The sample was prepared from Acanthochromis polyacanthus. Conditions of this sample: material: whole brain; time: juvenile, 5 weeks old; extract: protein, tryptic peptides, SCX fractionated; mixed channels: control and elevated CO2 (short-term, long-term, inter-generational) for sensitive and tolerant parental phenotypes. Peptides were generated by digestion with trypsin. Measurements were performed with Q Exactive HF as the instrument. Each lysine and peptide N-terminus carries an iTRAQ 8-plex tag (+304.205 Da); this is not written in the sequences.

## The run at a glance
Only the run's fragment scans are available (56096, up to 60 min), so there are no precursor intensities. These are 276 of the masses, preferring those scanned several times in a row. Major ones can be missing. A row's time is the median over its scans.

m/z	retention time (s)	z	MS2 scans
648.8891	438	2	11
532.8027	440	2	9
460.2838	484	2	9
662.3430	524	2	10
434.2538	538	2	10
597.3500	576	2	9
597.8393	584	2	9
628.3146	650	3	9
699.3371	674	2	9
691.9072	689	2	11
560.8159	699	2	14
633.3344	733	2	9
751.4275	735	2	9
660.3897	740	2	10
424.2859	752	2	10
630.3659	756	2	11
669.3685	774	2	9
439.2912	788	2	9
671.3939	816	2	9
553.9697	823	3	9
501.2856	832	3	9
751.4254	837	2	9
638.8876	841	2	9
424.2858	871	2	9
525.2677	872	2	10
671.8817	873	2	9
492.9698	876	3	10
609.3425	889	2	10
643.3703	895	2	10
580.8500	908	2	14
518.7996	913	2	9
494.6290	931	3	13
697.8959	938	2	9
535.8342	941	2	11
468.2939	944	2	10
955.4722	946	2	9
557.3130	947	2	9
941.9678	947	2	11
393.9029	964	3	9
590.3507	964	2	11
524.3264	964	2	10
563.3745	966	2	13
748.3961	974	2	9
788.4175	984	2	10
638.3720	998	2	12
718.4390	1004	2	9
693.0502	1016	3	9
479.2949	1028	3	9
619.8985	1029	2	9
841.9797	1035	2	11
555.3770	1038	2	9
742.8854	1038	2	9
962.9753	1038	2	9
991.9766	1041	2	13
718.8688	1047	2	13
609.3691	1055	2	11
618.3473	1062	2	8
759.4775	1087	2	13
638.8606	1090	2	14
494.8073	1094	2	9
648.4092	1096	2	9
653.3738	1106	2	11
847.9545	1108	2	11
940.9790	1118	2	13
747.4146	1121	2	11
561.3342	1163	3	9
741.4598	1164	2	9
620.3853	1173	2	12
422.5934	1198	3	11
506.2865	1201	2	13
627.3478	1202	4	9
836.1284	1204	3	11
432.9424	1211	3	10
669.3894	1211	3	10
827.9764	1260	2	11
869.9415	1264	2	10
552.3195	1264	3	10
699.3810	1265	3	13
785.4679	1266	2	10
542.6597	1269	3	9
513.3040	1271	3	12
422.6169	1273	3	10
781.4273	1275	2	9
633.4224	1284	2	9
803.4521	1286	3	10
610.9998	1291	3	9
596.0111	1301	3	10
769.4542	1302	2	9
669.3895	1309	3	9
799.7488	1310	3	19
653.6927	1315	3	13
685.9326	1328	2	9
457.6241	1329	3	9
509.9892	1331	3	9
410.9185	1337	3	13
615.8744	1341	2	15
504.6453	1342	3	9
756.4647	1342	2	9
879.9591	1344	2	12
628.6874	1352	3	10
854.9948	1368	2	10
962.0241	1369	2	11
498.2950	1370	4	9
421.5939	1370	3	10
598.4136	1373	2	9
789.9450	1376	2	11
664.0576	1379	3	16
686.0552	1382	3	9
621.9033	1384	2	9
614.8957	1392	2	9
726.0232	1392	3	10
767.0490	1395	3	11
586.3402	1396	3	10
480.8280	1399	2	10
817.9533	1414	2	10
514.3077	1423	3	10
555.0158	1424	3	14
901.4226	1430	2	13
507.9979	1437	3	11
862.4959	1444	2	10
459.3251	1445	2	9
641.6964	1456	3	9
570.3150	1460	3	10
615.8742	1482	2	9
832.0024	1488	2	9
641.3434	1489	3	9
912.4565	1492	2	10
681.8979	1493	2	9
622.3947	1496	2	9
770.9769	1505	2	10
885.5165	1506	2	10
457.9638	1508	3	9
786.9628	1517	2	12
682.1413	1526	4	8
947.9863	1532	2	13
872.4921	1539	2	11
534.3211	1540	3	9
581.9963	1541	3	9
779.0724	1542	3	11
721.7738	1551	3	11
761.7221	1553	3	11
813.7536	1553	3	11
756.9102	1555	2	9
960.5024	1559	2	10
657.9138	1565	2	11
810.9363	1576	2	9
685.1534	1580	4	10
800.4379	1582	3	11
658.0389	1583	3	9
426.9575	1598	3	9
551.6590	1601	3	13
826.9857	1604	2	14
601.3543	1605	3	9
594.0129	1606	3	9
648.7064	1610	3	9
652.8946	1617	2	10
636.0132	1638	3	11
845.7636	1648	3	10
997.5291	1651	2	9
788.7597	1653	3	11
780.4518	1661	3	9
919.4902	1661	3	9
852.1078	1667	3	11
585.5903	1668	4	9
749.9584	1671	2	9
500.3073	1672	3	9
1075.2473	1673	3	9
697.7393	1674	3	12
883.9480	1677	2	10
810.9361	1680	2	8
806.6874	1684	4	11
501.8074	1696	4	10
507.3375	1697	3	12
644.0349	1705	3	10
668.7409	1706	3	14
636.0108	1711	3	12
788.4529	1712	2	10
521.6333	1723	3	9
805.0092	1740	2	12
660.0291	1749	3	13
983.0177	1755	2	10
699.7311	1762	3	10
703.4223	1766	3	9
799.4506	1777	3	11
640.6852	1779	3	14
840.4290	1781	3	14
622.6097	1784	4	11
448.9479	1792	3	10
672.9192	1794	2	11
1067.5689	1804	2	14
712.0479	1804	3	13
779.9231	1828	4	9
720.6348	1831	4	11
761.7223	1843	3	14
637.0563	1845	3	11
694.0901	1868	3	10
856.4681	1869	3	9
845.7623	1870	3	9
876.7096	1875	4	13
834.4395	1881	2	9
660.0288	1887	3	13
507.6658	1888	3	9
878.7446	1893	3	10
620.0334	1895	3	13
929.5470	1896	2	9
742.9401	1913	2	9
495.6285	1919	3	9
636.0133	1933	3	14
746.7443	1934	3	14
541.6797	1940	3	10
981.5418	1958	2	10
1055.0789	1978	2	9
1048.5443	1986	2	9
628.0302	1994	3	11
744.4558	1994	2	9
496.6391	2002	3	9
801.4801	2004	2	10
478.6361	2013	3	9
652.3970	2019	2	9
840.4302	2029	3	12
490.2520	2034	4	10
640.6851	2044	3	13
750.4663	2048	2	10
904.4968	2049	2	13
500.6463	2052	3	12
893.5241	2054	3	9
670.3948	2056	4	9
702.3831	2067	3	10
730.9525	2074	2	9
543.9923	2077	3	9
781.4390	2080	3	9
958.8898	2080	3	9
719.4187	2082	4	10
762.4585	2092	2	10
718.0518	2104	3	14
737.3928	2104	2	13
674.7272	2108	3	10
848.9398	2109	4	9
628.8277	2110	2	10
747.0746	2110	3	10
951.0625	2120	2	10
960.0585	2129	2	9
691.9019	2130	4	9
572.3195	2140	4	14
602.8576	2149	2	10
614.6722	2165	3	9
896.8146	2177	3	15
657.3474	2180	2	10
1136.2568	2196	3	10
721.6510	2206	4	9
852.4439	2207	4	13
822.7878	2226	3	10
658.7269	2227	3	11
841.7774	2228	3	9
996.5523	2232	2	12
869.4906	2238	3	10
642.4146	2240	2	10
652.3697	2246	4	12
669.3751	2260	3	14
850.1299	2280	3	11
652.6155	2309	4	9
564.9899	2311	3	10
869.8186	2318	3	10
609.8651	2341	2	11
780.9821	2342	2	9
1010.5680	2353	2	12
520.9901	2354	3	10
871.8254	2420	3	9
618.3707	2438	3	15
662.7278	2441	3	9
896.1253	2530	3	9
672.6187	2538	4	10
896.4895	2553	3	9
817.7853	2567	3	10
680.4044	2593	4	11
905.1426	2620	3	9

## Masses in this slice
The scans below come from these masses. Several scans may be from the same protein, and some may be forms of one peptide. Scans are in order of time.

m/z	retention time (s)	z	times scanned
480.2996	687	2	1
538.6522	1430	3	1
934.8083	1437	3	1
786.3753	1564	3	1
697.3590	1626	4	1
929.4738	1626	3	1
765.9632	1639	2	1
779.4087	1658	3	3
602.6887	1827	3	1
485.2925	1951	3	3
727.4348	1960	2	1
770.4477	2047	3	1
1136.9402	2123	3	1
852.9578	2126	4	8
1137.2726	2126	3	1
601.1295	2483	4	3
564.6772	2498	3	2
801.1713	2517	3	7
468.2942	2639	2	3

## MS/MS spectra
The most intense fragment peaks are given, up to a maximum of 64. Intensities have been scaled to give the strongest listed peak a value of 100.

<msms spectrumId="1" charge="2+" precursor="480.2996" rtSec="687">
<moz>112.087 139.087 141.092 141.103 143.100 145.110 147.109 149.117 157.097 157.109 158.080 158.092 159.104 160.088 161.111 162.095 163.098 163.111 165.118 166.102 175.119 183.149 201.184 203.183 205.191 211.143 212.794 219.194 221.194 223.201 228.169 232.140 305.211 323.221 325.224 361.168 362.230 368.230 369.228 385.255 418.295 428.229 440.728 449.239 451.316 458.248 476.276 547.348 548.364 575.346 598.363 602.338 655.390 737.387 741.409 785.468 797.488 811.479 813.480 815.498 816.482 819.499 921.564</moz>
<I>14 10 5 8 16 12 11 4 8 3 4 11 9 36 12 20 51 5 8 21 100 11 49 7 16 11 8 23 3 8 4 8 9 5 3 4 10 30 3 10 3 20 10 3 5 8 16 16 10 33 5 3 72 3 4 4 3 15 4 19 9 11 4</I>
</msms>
Shortlist:
1. GGGVPLR	70%
Source protein: Protein-serine/threonine kinase (A0A3Q1GNA6), if the peptide is right
Peak identities: 112.09 is Imm-R-NH3, 157.11 is y1-H2O, 158.09 is y1-NH3, 175.12 is y1, 305.21 is cleaved tag, 362.23 is b1, 368.23 is y3-NH3, 385.26 is y3, 476.28 is b3, 547.35 is a4, 575.35 is b4, 598.36 is y6, 785.47 is b6

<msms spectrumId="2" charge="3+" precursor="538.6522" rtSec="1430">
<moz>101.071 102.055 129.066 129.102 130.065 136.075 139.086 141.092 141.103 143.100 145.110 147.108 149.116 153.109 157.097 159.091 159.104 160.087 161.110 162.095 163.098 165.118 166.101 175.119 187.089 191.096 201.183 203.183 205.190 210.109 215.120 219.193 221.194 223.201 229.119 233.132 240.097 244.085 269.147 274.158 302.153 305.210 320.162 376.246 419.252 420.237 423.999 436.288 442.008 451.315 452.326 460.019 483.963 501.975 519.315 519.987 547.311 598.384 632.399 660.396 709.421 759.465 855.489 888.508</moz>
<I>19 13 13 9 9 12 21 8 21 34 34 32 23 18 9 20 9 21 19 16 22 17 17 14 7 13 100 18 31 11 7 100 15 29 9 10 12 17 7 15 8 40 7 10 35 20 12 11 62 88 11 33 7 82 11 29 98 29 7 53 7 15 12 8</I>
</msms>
Shortlist:
1. NQLVEQFK	99%
Source protein: SLIT-ROBO Rho GTPase-activating protein 3 (A0A3Q1G6R0)
Peak identities: 101.07 is Imm-Q, 102.06 is Imm-E, 305.21 is cleaved tag, 419.25 is b1, 451.32 is y1, 519.32 is a2, 547.31 is b2, 598.38 is y2, 632.40 is a3, 660.40 is b3, 709.42 is y3-NH3, 759.47 is b4, 855.49 is y4, 888.51 is b5

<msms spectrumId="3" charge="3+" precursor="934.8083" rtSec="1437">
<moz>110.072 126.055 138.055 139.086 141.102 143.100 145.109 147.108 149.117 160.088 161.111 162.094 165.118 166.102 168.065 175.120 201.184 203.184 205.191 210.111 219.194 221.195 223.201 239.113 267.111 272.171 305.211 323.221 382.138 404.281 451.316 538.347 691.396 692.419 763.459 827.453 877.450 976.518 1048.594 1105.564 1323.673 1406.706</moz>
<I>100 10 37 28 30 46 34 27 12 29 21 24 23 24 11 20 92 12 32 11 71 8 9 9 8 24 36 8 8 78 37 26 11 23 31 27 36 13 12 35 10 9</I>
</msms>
Shortlist:
1. VTGEADVEFATHEDAVAAM[Oxidation]SK	90%
Source protein: Heterogeneous nuclear ribonucleoprotein H1 (A0A3Q1G668)
Peak identities: 110.07 is Imm-H, 305.21 is cleaved tag, 404.28 is b1, 451.32 is y1, 538.35 is y2, 691.40 is b4, 692.42 is y4-CH4SO, 763.46 is y5-CH4SO, 827.45 is y5, 877.45 is b6, 976.52 is b7, 1048.59 is y8-CH4SO, 1105.56 is b8, 1323.67 is b10, 1406.71 is b11-H2O

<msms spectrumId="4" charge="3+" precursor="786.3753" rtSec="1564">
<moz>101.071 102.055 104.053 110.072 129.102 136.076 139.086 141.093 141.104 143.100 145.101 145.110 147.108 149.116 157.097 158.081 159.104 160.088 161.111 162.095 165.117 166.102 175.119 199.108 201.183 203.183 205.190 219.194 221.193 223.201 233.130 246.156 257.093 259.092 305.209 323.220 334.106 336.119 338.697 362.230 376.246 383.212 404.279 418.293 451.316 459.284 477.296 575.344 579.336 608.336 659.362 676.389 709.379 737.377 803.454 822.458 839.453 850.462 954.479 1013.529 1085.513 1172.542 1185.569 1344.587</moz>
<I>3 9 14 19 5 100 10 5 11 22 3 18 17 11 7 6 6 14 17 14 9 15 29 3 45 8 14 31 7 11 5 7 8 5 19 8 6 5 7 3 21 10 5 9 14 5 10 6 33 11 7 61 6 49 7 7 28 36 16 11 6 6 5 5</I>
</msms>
Shortlist:
1. ATMELYGDSMDYPPVHAR	99%
Source protein: Protein-serine/threonine kinase (A0A3Q1GNA6)
Peak identities: 102.06 is Imm-E, 104.05 is Imm-M, 110.07 is Imm-H, 136.08 is Imm-Y, 175.12 is y1, 233.13 is y4-NH3²⁺, 246.16 is y2, 305.21 is cleaved tag, 334.11 is int DSM, 336.12 is int YGD, 338.70 is y6²⁺, 376.25 is b1, 383.21 is y3, 459.28 is b2-H2O, 477.30 is b2, 579.34 is y5, 608.34 is b3, 659.36 is y6-NH3, 676.39 is y6, 709.38 is a4, 737.38 is b4, 839.45 is y7, 850.46 is b5, 954.48 is y8, 1013.53 is b6, 1085.51 is y9, 1172.54 is y10, 1185.57 is b8, 1344.59 is y12

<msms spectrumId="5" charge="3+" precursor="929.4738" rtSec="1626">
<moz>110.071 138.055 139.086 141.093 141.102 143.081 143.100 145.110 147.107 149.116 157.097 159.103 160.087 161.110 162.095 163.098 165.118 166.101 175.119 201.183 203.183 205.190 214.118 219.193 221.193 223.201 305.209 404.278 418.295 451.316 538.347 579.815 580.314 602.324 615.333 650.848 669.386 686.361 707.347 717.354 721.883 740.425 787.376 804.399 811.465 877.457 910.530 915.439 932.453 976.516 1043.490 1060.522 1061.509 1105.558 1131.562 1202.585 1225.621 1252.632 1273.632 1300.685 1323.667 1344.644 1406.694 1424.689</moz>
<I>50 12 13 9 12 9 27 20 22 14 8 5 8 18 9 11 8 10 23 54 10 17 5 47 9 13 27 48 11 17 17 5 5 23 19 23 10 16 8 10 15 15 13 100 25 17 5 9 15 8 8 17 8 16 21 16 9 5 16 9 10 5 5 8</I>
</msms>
Compared with scan 3, the neutral mass is about 16.00 Da lighter. The peaks in common include that scan's b1, b6, b7, b8, b10, y1 and y2. Moved by the same mass: that scan's y5 to 811.47.
Shortlist:
1. VTGEADVEFATHEDAVAAMSK	99%
Source protein: Heterogeneous nuclear ribonucleoprotein H1 (A0A3Q1G668)
Peak identities: 110.07 is Imm-H, 305.21 is cleaved tag, 404.28 is b1, 451.32 is y1, 538.35 is y2, 669.39 is y3, 740.43 is y4, 811.47 is y5, 877.46 is b6, 910.53 is y6, 976.52 is b7, 1105.56 is b8, 1225.62 is y9, 1252.63 is b9, 1323.67 is b10, 1406.69 is b11-H2O

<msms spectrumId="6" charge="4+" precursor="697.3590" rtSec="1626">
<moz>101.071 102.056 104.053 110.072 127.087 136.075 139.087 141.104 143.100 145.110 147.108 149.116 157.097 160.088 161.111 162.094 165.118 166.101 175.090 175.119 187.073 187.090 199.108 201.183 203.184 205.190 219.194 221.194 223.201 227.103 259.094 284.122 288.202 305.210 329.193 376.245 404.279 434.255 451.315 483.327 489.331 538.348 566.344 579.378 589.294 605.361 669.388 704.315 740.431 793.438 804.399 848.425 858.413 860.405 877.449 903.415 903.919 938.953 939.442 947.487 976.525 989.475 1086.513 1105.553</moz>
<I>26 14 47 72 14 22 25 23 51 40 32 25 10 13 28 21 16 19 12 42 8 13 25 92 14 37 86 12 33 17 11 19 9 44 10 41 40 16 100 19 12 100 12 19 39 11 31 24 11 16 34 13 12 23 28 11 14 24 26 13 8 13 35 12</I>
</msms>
The same neutral mass as scan 5, in a different charge state and at about the same time. Recurring here: scan 5's b1, b6, b7, b8, y1, y2, y3 and y4.
Shortlist:
1. VTGEADVEFATHEDAVAAMSK	99%
Source protein: Heterogeneous nuclear ribonucleoprotein H1 (A0A3Q1G668)
Peak identities: 102.06 is Imm-E, 104.05 is Imm-M, 110.07 is Imm-H, 305.21 is cleaved tag, 404.28 is b1, 451.32 is y1, 538.35 is y2, 669.39 is y3, 740.43 is y4, 793.44 is y5-H2O, 877.45 is b6, 903.42 is b14²⁺, 903.92 is b14²⁺ 13C, 938.95 is b15²⁺, 976.53 is b7, 1105.55 is b8

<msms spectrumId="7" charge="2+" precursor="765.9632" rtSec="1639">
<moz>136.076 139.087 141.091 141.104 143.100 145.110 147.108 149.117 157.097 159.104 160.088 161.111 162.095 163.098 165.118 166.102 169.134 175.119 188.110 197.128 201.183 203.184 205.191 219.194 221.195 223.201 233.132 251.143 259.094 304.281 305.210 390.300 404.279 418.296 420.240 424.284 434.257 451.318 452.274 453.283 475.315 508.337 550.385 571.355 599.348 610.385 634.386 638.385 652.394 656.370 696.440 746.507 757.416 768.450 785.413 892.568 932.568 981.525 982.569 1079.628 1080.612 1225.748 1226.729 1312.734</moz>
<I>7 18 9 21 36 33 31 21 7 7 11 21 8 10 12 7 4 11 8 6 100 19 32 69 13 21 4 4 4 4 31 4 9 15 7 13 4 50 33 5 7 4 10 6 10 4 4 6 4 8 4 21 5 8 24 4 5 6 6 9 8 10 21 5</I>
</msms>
Shortlist:
1. FFGEPVVK	99%
Source protein: Saccharopine dehydrogenase-like oxidoreductase (A0A3Q1FE25)
Peak identities: 305.21 is cleaved tag, 424.28 is a1, 451.32 is y1, 550.39 is y2, 571.36 is a2, 599.35 is b2, 656.37 is b3, 746.51 is y4, 757.42 is a4, 785.41 is b4, 932.57 is y6, 981.53 is b6

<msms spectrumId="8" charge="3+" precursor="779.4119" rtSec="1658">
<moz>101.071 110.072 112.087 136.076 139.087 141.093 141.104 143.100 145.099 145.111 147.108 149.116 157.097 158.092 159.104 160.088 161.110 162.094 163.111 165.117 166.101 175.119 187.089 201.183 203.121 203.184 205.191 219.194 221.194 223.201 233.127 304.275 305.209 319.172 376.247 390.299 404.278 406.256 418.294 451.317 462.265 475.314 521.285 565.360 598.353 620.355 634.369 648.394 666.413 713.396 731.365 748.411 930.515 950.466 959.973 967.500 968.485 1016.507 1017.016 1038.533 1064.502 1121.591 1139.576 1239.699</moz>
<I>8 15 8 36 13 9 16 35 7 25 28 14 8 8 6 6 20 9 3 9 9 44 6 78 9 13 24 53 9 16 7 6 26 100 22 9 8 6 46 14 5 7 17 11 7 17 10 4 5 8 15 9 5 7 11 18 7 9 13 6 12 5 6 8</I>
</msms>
Shortlist:
1. LFTYTYSTAPRPSIDGSR	90%
Source protein: Protein-serine/threonine kinase (A0A3Q1GNA6)
Peak identities: 112.09 is Imm-R-NH3, 136.08 is Imm-Y, 158.09 is y1-NH3, 160.09 is y3²⁺, 175.12 is y1, 305.21 is cleaved tag, 319.17 is y3, 390.30 is a1, 418.29 is b1, 565.36 is b2, 648.39 is b3-H2O, 666.41 is b3, 731.37 is y7, 930.52 is b5, 959.97 is y17²⁺, 967.50 is y9-NH3, 1038.53 is y10-NH3, 1139.58 is y11-NH3

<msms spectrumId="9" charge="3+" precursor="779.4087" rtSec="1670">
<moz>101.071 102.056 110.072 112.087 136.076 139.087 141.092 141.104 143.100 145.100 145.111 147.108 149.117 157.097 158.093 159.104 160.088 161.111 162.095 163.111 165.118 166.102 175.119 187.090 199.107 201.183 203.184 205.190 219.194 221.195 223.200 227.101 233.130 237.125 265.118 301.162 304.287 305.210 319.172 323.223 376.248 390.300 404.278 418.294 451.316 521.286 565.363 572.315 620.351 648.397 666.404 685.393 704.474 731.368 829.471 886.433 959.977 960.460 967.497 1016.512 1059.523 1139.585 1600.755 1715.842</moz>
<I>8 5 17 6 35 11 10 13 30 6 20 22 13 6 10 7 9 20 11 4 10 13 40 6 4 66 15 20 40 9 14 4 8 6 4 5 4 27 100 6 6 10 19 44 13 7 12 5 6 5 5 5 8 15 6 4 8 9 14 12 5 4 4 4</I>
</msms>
The same precursor as scan 8 and at about the same time. The peaks in common include that scan's b1, b2, b3, y1, y3, y3²⁺, y7 and y17²⁺.
Shortlist:
1. LFTYTYSTAPRPSIDGSR	90%
Source protein: Protein-serine/threonine kinase (A0A3Q1GNA6)
Peak identities: 112.09 is Imm-R-NH3, 136.08 is Imm-Y, 158.09 is y1-NH3, 160.09 is y3²⁺, 175.12 is y1, 301.16 is y3-H2O, 305.21 is cleaved tag, 319.17 is y3, 390.30 is a1, 418.29 is b1, 565.36 is b2, 648.40 is b3-H2O, 666.40 is b3, 731.37 is y7, 829.47 is b4, 886.43 is y16²⁺, 959.98 is y17²⁺, 967.50 is y9-NH3, 1139.59 is y11-NH3

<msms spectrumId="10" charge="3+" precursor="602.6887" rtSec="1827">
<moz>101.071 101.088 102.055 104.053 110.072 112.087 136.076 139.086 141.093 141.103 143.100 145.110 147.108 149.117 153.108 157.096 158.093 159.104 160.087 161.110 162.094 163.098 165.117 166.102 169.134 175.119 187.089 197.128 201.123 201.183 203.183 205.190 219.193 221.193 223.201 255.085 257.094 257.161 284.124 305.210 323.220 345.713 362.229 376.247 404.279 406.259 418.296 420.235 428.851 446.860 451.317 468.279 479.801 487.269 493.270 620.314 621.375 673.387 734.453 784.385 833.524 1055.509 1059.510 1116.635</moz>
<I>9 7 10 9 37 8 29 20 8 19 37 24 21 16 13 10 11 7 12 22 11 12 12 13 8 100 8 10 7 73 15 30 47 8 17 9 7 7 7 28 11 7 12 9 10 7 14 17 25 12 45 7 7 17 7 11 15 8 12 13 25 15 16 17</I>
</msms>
Shortlist:
1. TQRPADVIFSLVR	99%
Source protein: DNA replication licensing factor MCM7 (MCM7, A0A3Q1ES13)
Peak identities: 101.07 is Imm-Q, 112.09 is Imm-R-NH3, 158.09 is y1-NH3, 175.12 is y1, 257.16 is y2-NH3, 284.12 is int PAD, 305.21 is cleaved tag, 345.71 is b3²⁺, 406.26 is b1, 487.27 is b6²⁺, 621.38 is y5, 673.39 is b3-NH3, 734.45 is y6, 833.52 is y7, 1116.64 is y10

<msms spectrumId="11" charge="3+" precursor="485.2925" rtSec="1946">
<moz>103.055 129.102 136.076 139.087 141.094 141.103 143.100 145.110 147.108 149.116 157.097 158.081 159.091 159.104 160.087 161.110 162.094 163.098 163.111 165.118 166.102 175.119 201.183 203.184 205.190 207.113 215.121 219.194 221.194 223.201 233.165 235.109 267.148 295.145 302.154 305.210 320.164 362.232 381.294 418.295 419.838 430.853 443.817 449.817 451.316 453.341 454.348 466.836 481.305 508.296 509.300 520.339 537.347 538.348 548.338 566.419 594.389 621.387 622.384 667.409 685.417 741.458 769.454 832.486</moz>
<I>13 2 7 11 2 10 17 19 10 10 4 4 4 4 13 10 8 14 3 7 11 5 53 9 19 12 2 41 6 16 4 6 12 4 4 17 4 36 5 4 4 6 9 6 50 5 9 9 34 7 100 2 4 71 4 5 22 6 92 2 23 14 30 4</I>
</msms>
Shortlist:
1. GFLFFSK	99%
Source protein: Saccharopine dehydrogenase-like oxidoreductase (A0A3Q1FE25)
Peak identities: 207.11 is int FS-CO, 235.11 is int FS, 267.15 is int FF-CO, 295.15 is int FF, 305.21 is cleaved tag, 362.23 is b1, 451.32 is y1, 481.31 is a2, 509.30 is b2, 520.34 is y2-H2O, 538.35 is y2, 594.39 is a3, 622.38 is b3, 667.41 is y3-H2O, 685.42 is y3, 741.46 is a4, 769.45 is b4, 832.49 is y4

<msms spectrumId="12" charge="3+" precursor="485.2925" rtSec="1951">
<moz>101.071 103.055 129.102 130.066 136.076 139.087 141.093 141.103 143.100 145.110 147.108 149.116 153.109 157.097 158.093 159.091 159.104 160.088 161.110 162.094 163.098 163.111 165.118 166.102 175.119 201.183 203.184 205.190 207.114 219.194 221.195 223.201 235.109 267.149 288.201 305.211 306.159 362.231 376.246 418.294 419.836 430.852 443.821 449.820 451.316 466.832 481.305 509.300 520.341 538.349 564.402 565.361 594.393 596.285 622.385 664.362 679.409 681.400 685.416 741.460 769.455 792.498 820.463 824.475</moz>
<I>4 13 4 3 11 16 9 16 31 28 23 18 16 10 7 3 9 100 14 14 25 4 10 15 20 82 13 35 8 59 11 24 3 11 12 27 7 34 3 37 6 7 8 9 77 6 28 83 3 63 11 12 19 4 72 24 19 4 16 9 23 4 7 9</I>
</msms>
Same precursor as scan 11 and at about the same time. The peaks in common include that scan's b1, b2, b3, b4, y1, y2 and y3.
Shortlist:
1. GFLFFSK	99%
Source protein: Saccharopine dehydrogenase-like oxidoreductase (A0A3Q1FE25)
Peak identities: 305.21 is cleaved tag, 362.23 is b1, 451.32 is y1, 481.31 is a2, 509.30 is b2, 520.34 is y2-H2O, 538.35 is y2, 594.39 is a3, 622.39 is b3, 685.42 is y3, 741.46 is a4, 769.46 is b4

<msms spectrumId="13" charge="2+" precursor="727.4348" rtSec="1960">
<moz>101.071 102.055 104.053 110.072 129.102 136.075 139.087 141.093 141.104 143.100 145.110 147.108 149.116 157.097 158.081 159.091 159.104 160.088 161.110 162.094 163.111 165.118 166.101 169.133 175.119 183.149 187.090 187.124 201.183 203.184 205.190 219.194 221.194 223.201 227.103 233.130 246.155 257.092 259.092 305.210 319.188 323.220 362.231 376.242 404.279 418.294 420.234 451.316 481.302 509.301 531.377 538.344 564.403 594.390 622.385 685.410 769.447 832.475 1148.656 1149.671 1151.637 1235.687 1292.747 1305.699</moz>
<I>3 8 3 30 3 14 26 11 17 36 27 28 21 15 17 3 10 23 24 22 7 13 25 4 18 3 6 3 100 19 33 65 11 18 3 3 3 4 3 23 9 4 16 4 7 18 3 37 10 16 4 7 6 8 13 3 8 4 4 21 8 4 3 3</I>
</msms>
Same neutral mass as scan 11, in a different charge state and at about the same time. Recurring here: that scan's b1, b2, b3, b4, y1, y2, y3 and y4.
Shortlist:
1. GFLFFSK	90%
Source protein: Saccharopine dehydrogenase-like oxidoreductase (A0A3Q1FE25)
Peak identities: 305.21 is cleaved tag, 362.23 is b1, 451.32 is y1, 481.30 is a2, 509.30 is b2, 538.34 is y2, 594.39 is a3, 622.39 is b3, 685.41 is y3, 769.45 is b4, 832.48 is y4

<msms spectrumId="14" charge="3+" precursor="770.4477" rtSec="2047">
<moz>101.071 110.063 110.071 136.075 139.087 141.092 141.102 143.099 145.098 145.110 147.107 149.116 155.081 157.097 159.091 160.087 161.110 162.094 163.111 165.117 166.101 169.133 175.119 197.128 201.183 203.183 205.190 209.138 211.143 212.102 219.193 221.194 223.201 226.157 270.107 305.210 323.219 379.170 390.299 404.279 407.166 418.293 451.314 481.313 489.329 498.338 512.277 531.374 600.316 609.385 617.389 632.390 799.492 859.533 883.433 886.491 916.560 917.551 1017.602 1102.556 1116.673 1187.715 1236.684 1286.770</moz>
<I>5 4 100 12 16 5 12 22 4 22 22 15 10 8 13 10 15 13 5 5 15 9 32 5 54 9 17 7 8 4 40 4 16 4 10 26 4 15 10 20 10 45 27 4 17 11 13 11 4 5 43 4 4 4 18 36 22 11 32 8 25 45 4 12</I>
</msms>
Shortlist:
1. LAQPGDHVAVTGTFLPLLR	99%
Source protein: DNA replication licensing factor MCM7 (MCM7, A0A3Q1ES13)
Peak identities: 101.07 is Imm-Q, 110.07 is Imm-H, 155.08 is int PG, 175.12 is y1, 211.14 is int LP, 270.11 is int PGD, 305.21 is cleaved tag, 390.30 is a1, 407.17 is int PGDH, 418.29 is b1, 481.31 is y4-NH3, 489.33 is b2, 498.34 is y4, 512.28 is b7²⁺, 617.39 is b3, 859.53 is y7, 886.49 is b6, 916.56 is y8, 1017.60 is y9, 1116.67 is y10, 1187.72 is y11, 1286.77 is y12

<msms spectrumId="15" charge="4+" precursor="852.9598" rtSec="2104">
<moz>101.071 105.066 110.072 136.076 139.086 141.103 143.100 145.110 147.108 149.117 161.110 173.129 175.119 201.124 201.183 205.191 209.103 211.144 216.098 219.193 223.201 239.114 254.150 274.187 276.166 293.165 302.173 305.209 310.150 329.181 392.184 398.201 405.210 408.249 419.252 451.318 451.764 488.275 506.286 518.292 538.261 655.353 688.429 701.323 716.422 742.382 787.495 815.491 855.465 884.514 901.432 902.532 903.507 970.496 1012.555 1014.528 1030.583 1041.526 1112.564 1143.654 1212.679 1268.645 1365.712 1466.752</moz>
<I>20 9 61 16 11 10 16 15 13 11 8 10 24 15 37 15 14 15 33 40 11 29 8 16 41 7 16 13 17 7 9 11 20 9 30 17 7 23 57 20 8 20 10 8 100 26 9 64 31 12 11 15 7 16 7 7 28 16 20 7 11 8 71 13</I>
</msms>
Shortlist:
1. NSPLVSQLSLYDIAHTPGVAADLSHIETR	99%
Source protein: Malate dehydrogenase, mitochondrial (A0A3Q1G872)
Peak identities: 101.07 is Imm-Q, 110.07 is Imm-H, 136.08 is Imm-Y, 173.13 is int LS-CO, 175.12 is y1, 201.12 is int LS, 209.10 is int AH, 211.14 is int PL, 216.10 is int SQ, 239.11 is int HT, 254.15 is int PGV, 276.17 is y2, 305.21 is cleaved tag, 310.15 is int AHT, 329.18 is int SQL, 405.21 is y3, 419.25 is b1, 488.28 is b2-H2O, 506.29 is b2, 518.29 is y4, 655.35 is y5, 688.43 is a4, 716.42 is b4, 742.38 is y6, 787.50 is a5, 815.49 is b5, 855.47 is y7, 884.51 is b6-H2O, 902.53 is b6, 970.50 is y8, 1012.56 is b7-H2O, 1030.58 is b7, 1041.53 is y9, 1112.56 is y10, 1143.65 is b8, 1212.68 is b9-H2O, 1268.65 is y12, 1365.71 is y13, 1466.75 is y14

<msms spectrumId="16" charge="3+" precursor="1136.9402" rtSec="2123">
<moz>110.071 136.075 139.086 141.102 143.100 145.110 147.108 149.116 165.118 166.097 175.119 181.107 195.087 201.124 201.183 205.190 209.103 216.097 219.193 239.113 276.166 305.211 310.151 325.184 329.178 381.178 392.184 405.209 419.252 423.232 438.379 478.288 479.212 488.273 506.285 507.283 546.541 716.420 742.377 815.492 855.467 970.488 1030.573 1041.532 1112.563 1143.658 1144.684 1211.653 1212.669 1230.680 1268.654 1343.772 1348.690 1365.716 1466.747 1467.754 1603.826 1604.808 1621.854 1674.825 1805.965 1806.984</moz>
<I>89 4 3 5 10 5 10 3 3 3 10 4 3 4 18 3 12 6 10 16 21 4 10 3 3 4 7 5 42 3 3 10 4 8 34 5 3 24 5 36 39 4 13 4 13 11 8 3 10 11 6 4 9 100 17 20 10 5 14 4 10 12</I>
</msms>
Same neutral mass as scan 15, at another charge and at about the same time. The peaks in common include scan 15's y6, y7, y8, y9, y10, y12, y13 and y14.
Shortlist:
1. NSPLVSQLSLYDIAHTPGVAADLSHIETR	99%
Source protein: Malate dehydrogenase, mitochondrial (A0A3Q1G872)
Peak identities: 110.07 is Imm-H, 136.08 is Imm-Y, 175.12 is y1, 181.11 is int AH-CO, 201.12 is int LS, 209.10 is int AH, 216.10 is int SQ, 239.11 is int HT, 276.17 is y2, 305.21 is cleaved tag, 310.15 is int AHT, 325.18 is int PGVA, 329.18 is int SQL, 405.21 is y3, 419.25 is b1, 423.23 is int IAHT, 478.29 is a2, 479.21 is int SLYD, 488.27 is b2-H2O, 506.29 is b2, 716.42 is b4, 742.38 is y6, 815.49 is b5, 855.47 is y7, 970.49 is y8, 1030.57 is b7, 1041.53 is y9, 1112.56 is y10, 1143.66 is b8, 1211.65 is y11, 1212.67 is b9-H2O, 1230.68 is b9, 1268.65 is y12, 1343.77 is b10, 1348.69 is y13-NH3, 1365.72 is y13, 1466.75 is y14, 1467.75 is y14 13C, 1603.83 is y15, 1604.81 is b12-NH3, 1621.85 is b12, 1674.83 is y16, 1805.97 is b14

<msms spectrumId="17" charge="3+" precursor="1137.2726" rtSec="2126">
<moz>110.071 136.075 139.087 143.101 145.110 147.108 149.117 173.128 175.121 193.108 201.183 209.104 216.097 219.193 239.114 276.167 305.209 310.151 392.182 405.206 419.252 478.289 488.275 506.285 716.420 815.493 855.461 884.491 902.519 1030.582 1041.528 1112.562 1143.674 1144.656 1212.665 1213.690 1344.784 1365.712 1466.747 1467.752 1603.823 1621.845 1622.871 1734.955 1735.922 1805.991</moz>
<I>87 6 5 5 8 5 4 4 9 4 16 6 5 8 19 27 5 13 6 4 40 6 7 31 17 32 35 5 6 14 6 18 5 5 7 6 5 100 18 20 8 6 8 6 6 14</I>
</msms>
Shortlist:
1. NSPLVSQLSLYDIAHTPGVAADLSHIETR as its M+1 isotope	99%
Source protein: Malate dehydrogenase, mitochondrial (A0A3Q1G872)
Peak identities: 110.07 is Imm-H, 136.08 is Imm-Y, 175.12 is y1, 209.10 is int AH, 216.10 is int SQ, 239.11 is int HT, 276.17 is y2, 305.21 is cleaved tag, 310.15 is int AHT, 392.18 is int LYD, 405.21 is y3, 419.25 is b1, 478.29 is a2, 488.28 is b2-H2O, 506.29 is b2, 716.42 is b4, 815.49 is b5, 855.46 is y7, 902.52 is b6, 1030.58 is b7, 1041.53 is y9, 1112.56 is y10, 1143.67 is b8, 1212.67 is b9-H2O, 1213.69 is b9-NH3, 1365.71 is y13, 1466.75 is y14, 1467.75 is y14 13C, 1603.82 is y15, 1621.85 is b12, 1734.96 is b13, 1805.99 is b14

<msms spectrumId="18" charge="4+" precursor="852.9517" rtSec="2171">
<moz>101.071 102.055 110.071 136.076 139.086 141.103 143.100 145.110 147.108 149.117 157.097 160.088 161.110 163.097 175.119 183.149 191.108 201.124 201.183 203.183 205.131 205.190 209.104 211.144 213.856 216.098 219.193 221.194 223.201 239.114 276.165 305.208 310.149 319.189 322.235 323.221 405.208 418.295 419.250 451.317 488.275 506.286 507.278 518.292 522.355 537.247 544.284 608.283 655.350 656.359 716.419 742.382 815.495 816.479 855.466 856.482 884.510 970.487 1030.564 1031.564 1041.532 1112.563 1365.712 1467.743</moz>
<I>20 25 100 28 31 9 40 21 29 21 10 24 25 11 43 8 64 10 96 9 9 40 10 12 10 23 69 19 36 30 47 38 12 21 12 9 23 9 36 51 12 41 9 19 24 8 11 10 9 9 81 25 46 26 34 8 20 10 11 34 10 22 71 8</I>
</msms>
Same neutral mass as scan 16, at another charge. Shared peaks include scan 16's y2, y3, y6, y7, y8, y9, y10 and y13.
Shortlist:
1. NSPLVSQLSLYDIAHTPGVAADLSHIETR	99%
Source protein: Malate dehydrogenase, mitochondrial (A0A3Q1G872)
Peak identities: 101.07 is Imm-Q, 102.06 is Imm-E, 110.07 is Imm-H, 136.08 is Imm-Y, 157.10 is int GV, 175.12 is y1, 183.15 is int PL-CO, 201.12 is int LS, 209.10 is int AH, 211.14 is int PL, 216.10 is int SQ, 239.11 is int HT, 276.17 is y2, 310.15 is int AHT, 405.21 is y3, 419.25 is b1, 488.28 is b2-H2O, 506.29 is b2, 518.29 is y4, 655.35 is y5, 716.42 is b4, 742.38 is y6, 815.50 is b5, 855.47 is y7, 884.51 is b6-H2O, 970.49 is y8, 1030.56 is b7, 1041.53 is y9, 1112.56 is y10, 1365.71 is y13

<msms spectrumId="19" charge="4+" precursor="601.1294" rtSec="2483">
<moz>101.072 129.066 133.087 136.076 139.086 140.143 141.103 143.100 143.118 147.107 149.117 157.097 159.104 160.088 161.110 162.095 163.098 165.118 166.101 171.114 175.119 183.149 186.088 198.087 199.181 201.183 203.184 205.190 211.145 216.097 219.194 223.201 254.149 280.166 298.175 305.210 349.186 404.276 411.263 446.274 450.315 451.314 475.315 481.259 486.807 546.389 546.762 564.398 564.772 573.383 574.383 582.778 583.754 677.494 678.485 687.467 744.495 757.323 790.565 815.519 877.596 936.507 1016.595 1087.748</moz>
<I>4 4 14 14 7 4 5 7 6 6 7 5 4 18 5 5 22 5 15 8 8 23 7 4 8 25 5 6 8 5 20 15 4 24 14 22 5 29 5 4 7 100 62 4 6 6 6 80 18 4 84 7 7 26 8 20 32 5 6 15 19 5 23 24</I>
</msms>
Shortlist:
1. VAVLGASGGIGQPLSLLLK	99%
Source protein: Malate dehydrogenase, mitochondrial (A0A3Q1G872)
Peak identities: 101.07 is Imm-Q, 129.07 is int GA, 143.12 is int AV-CO, 171.11 is int AV, 183.15 is int PL-CO, 186.09 is int GQ, 198.09 is int GAS-H2O, 211.15 is int PL, 216.10 is int GAS, 280.17 is int PLS-H2O, 298.18 is int PLS, 305.21 is cleaved tag, 404.28 is b1, 451.31 is y1, 475.32 is b2, 546.39 is a3, 564.40 is y2, 574.38 is b3, 687.47 is b4, 744.50 is b5, 790.57 is y4, 815.52 is b6, 877.60 is y5, 1016.60 is b9

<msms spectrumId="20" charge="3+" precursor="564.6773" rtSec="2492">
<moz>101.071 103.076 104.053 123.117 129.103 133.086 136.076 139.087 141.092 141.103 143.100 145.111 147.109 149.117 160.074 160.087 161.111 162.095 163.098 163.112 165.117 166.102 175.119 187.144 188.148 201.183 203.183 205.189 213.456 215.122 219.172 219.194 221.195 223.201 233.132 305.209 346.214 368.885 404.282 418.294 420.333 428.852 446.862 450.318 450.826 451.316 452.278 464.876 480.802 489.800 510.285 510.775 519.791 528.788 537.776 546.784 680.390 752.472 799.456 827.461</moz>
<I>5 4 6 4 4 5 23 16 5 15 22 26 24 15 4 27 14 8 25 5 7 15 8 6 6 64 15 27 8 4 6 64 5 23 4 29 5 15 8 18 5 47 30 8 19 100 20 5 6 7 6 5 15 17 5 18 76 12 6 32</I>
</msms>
Shortlist:
1. FLDFISTIK	98%
Source protein: SLIT-ROBO Rho GTPase-activating protein 3 (A0A3Q1G6R0)
Peak identities: 305.21 is cleaved tag, 451.32 is y1, 452.28 is b1, 680.39 is b3, 752.47 is y4, 799.46 is a4, 827.46 is b4

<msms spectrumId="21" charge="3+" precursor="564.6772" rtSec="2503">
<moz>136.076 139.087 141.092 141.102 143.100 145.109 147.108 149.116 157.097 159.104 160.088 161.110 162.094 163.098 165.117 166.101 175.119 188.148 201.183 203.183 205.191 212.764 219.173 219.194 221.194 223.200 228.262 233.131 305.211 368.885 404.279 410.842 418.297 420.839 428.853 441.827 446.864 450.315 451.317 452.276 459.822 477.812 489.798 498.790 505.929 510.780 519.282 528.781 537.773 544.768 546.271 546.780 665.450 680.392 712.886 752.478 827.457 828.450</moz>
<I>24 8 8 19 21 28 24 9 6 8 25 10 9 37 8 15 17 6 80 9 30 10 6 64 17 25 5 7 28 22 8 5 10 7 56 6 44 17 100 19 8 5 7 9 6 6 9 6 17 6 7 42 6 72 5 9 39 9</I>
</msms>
The same precursor as scan 20 and at about the same time. Shared peaks include that scan's b1, b3, b4, y1 and y4.
Shortlist:
1. FLDFISTIK	99%
Source protein: SLIT-ROBO Rho GTPase-activating protein 3 (A0A3Q1G6R0)
Peak identities: 305.21 is cleaved tag, 451.32 is y1, 452.28 is b1, 665.45 is y3, 680.39 is b3, 752.48 is y4, 827.46 is b4

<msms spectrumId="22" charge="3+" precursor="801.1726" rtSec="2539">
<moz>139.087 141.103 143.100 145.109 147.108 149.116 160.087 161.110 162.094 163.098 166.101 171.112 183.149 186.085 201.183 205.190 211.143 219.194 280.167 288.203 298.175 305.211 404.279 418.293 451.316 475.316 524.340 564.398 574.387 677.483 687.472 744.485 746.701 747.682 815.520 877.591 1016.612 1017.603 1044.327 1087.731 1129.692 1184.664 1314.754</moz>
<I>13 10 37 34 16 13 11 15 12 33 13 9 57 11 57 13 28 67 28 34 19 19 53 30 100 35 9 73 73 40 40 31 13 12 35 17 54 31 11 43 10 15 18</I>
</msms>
The same neutral mass as scan 19, at another charge. The peaks in common include scan 19's b3, b4, b5, b6, b9, y1, y2 and y5.
Shortlist:
1. VAVLGASGGIGQPLSLLLK	99%
Source protein: Malate dehydrogenase, mitochondrial (A0A3Q1G872)
Peak identities: 171.11 is int AV, 183.15 is int PL-CO, 186.09 is int GQ, 211.14 is int PL, 280.17 is int PLS-H2O, 298.18 is int PLS, 305.21 is cleaved tag, 404.28 is b1, 451.32 is y1, 475.32 is b2, 524.34 is int PLSLL, 564.40 is y2, 574.39 is b3, 677.48 is y3, 687.47 is b4, 744.49 is b5, 815.52 is b6, 877.59 is y5, 1016.61 is b9, 1087.73 is y7, 1129.69 is b10, 1314.75 is b12

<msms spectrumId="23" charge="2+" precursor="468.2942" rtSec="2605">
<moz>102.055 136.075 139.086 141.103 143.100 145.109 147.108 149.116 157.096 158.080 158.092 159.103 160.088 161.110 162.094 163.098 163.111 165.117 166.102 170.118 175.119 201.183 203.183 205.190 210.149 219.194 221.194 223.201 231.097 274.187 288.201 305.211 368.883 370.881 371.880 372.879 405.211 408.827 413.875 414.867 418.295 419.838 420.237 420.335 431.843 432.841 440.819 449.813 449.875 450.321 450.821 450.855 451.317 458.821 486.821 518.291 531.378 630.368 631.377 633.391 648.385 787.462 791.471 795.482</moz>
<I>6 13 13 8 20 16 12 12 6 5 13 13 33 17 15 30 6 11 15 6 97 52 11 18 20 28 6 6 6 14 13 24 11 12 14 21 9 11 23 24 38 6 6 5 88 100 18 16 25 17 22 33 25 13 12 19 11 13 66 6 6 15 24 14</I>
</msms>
Shortlist: unknown

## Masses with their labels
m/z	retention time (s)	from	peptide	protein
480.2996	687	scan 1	GGGVPLR (uncertain)	Protein-serine/threonine kinase (A0A3Q1GNA6), if the peptide is right
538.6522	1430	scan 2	NQLVEQFK	SLIT-ROBO Rho GTPase-activating protein 3 (A0A3Q1G6R0)
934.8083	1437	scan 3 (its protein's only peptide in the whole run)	VTGEADVEFATHEDAVAAM[Oxidation]SK	Heterogeneous nuclear ribonucleoprotein H1 (A0A3Q1G668) (rests on one peptide)
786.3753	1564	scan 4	ATMELYGDSMDYPPVHAR	Protein-serine/threonine kinase (A0A3Q1GNA6)
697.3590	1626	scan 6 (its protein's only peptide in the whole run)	VTGEADVEFATHEDAVAAMSK	Heterogeneous nuclear ribonucleoprotein H1 (A0A3Q1G668) (rests on one peptide)
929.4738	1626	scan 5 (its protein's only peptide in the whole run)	VTGEADVEFATHEDAVAAMSK	Heterogeneous nuclear ribonucleoprotein H1 (A0A3Q1G668) (rests on one peptide)
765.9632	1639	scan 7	FFGEPVVK	Saccharopine dehydrogenase-like oxidoreductase (A0A3Q1FE25)
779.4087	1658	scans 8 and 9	LFTYTYSTAPRPSIDGSR	Protein-serine/threonine kinase (A0A3Q1GNA6)
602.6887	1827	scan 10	TQRPADVIFSLVR	MCM7
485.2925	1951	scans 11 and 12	GFLFFSK	Saccharopine dehydrogenase-like oxidoreductase (A0A3Q1FE25)
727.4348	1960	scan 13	GFLFFSK	Saccharopine dehydrogenase-like oxidoreductase (A0A3Q1FE25)
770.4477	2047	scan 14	LAQPGDHVAVTGTFLPLLR	MCM7
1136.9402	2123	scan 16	NSPLVSQLSLYDIAHTPGVAADLSHIETR	Malate dehydrogenase, mitochondrial (A0A3Q1G872)
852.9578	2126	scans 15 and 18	NSPLVSQLSLYDIAHTPGVAADLSHIETR	Malate dehydrogenase, mitochondrial (A0A3Q1G872)
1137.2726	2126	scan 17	NSPLVSQLSLYDIAHTPGVAADLSHIETR as its M+1 isotope	Malate dehydrogenase, mitochondrial (A0A3Q1G872)
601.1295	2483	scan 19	VAVLGASGGIGQPLSLLLK	Malate dehydrogenase, mitochondrial (A0A3Q1G872)
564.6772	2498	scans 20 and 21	FLDFISTIK	SLIT-ROBO Rho GTPase-activating protein 3 (A0A3Q1G6R0)
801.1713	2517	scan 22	VAVLGASGGIGQPLSLLLK	Malate dehydrogenase, mitochondrial (A0A3Q1G872)
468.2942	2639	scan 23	unknown	-

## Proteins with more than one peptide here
- Scans 2, 20 and 21: 2 peptides of SLIT-ROBO Rho GTPase-activating protein 3 (A0A3Q1G6R0). These scans cover residues 8-15 and 577-585 of its 831 residues.
- Scans 4, 8 and 9: 2 peptides of Protein-serine/threonine kinase (A0A3Q1GNA6). These scans cover residues 289-306 and 333-350 of its 438 residues. Scan 1 may belong here too.
- Scans 7, 11, 12 and 13: 2 peptides of Saccharopine dehydrogenase-like oxidoreductase (A0A3Q1FE25). These scans cover residues 106-113 and 235-241 of its 428 residues.
- Scans 10 and 14: 2 peptides of DNA replication licensing factor MCM7 (MCM7, A0A3Q1ES13). These scans cover residues 253-271 and 643-655 of its 716 residues.
- Scans 15, 16, 17, 18, 19 and 22: 2 peptides of Malate dehydrogenase, mitochondrial (A0A3Q1G872). These scans cover residues 26-73 of its 98 residues.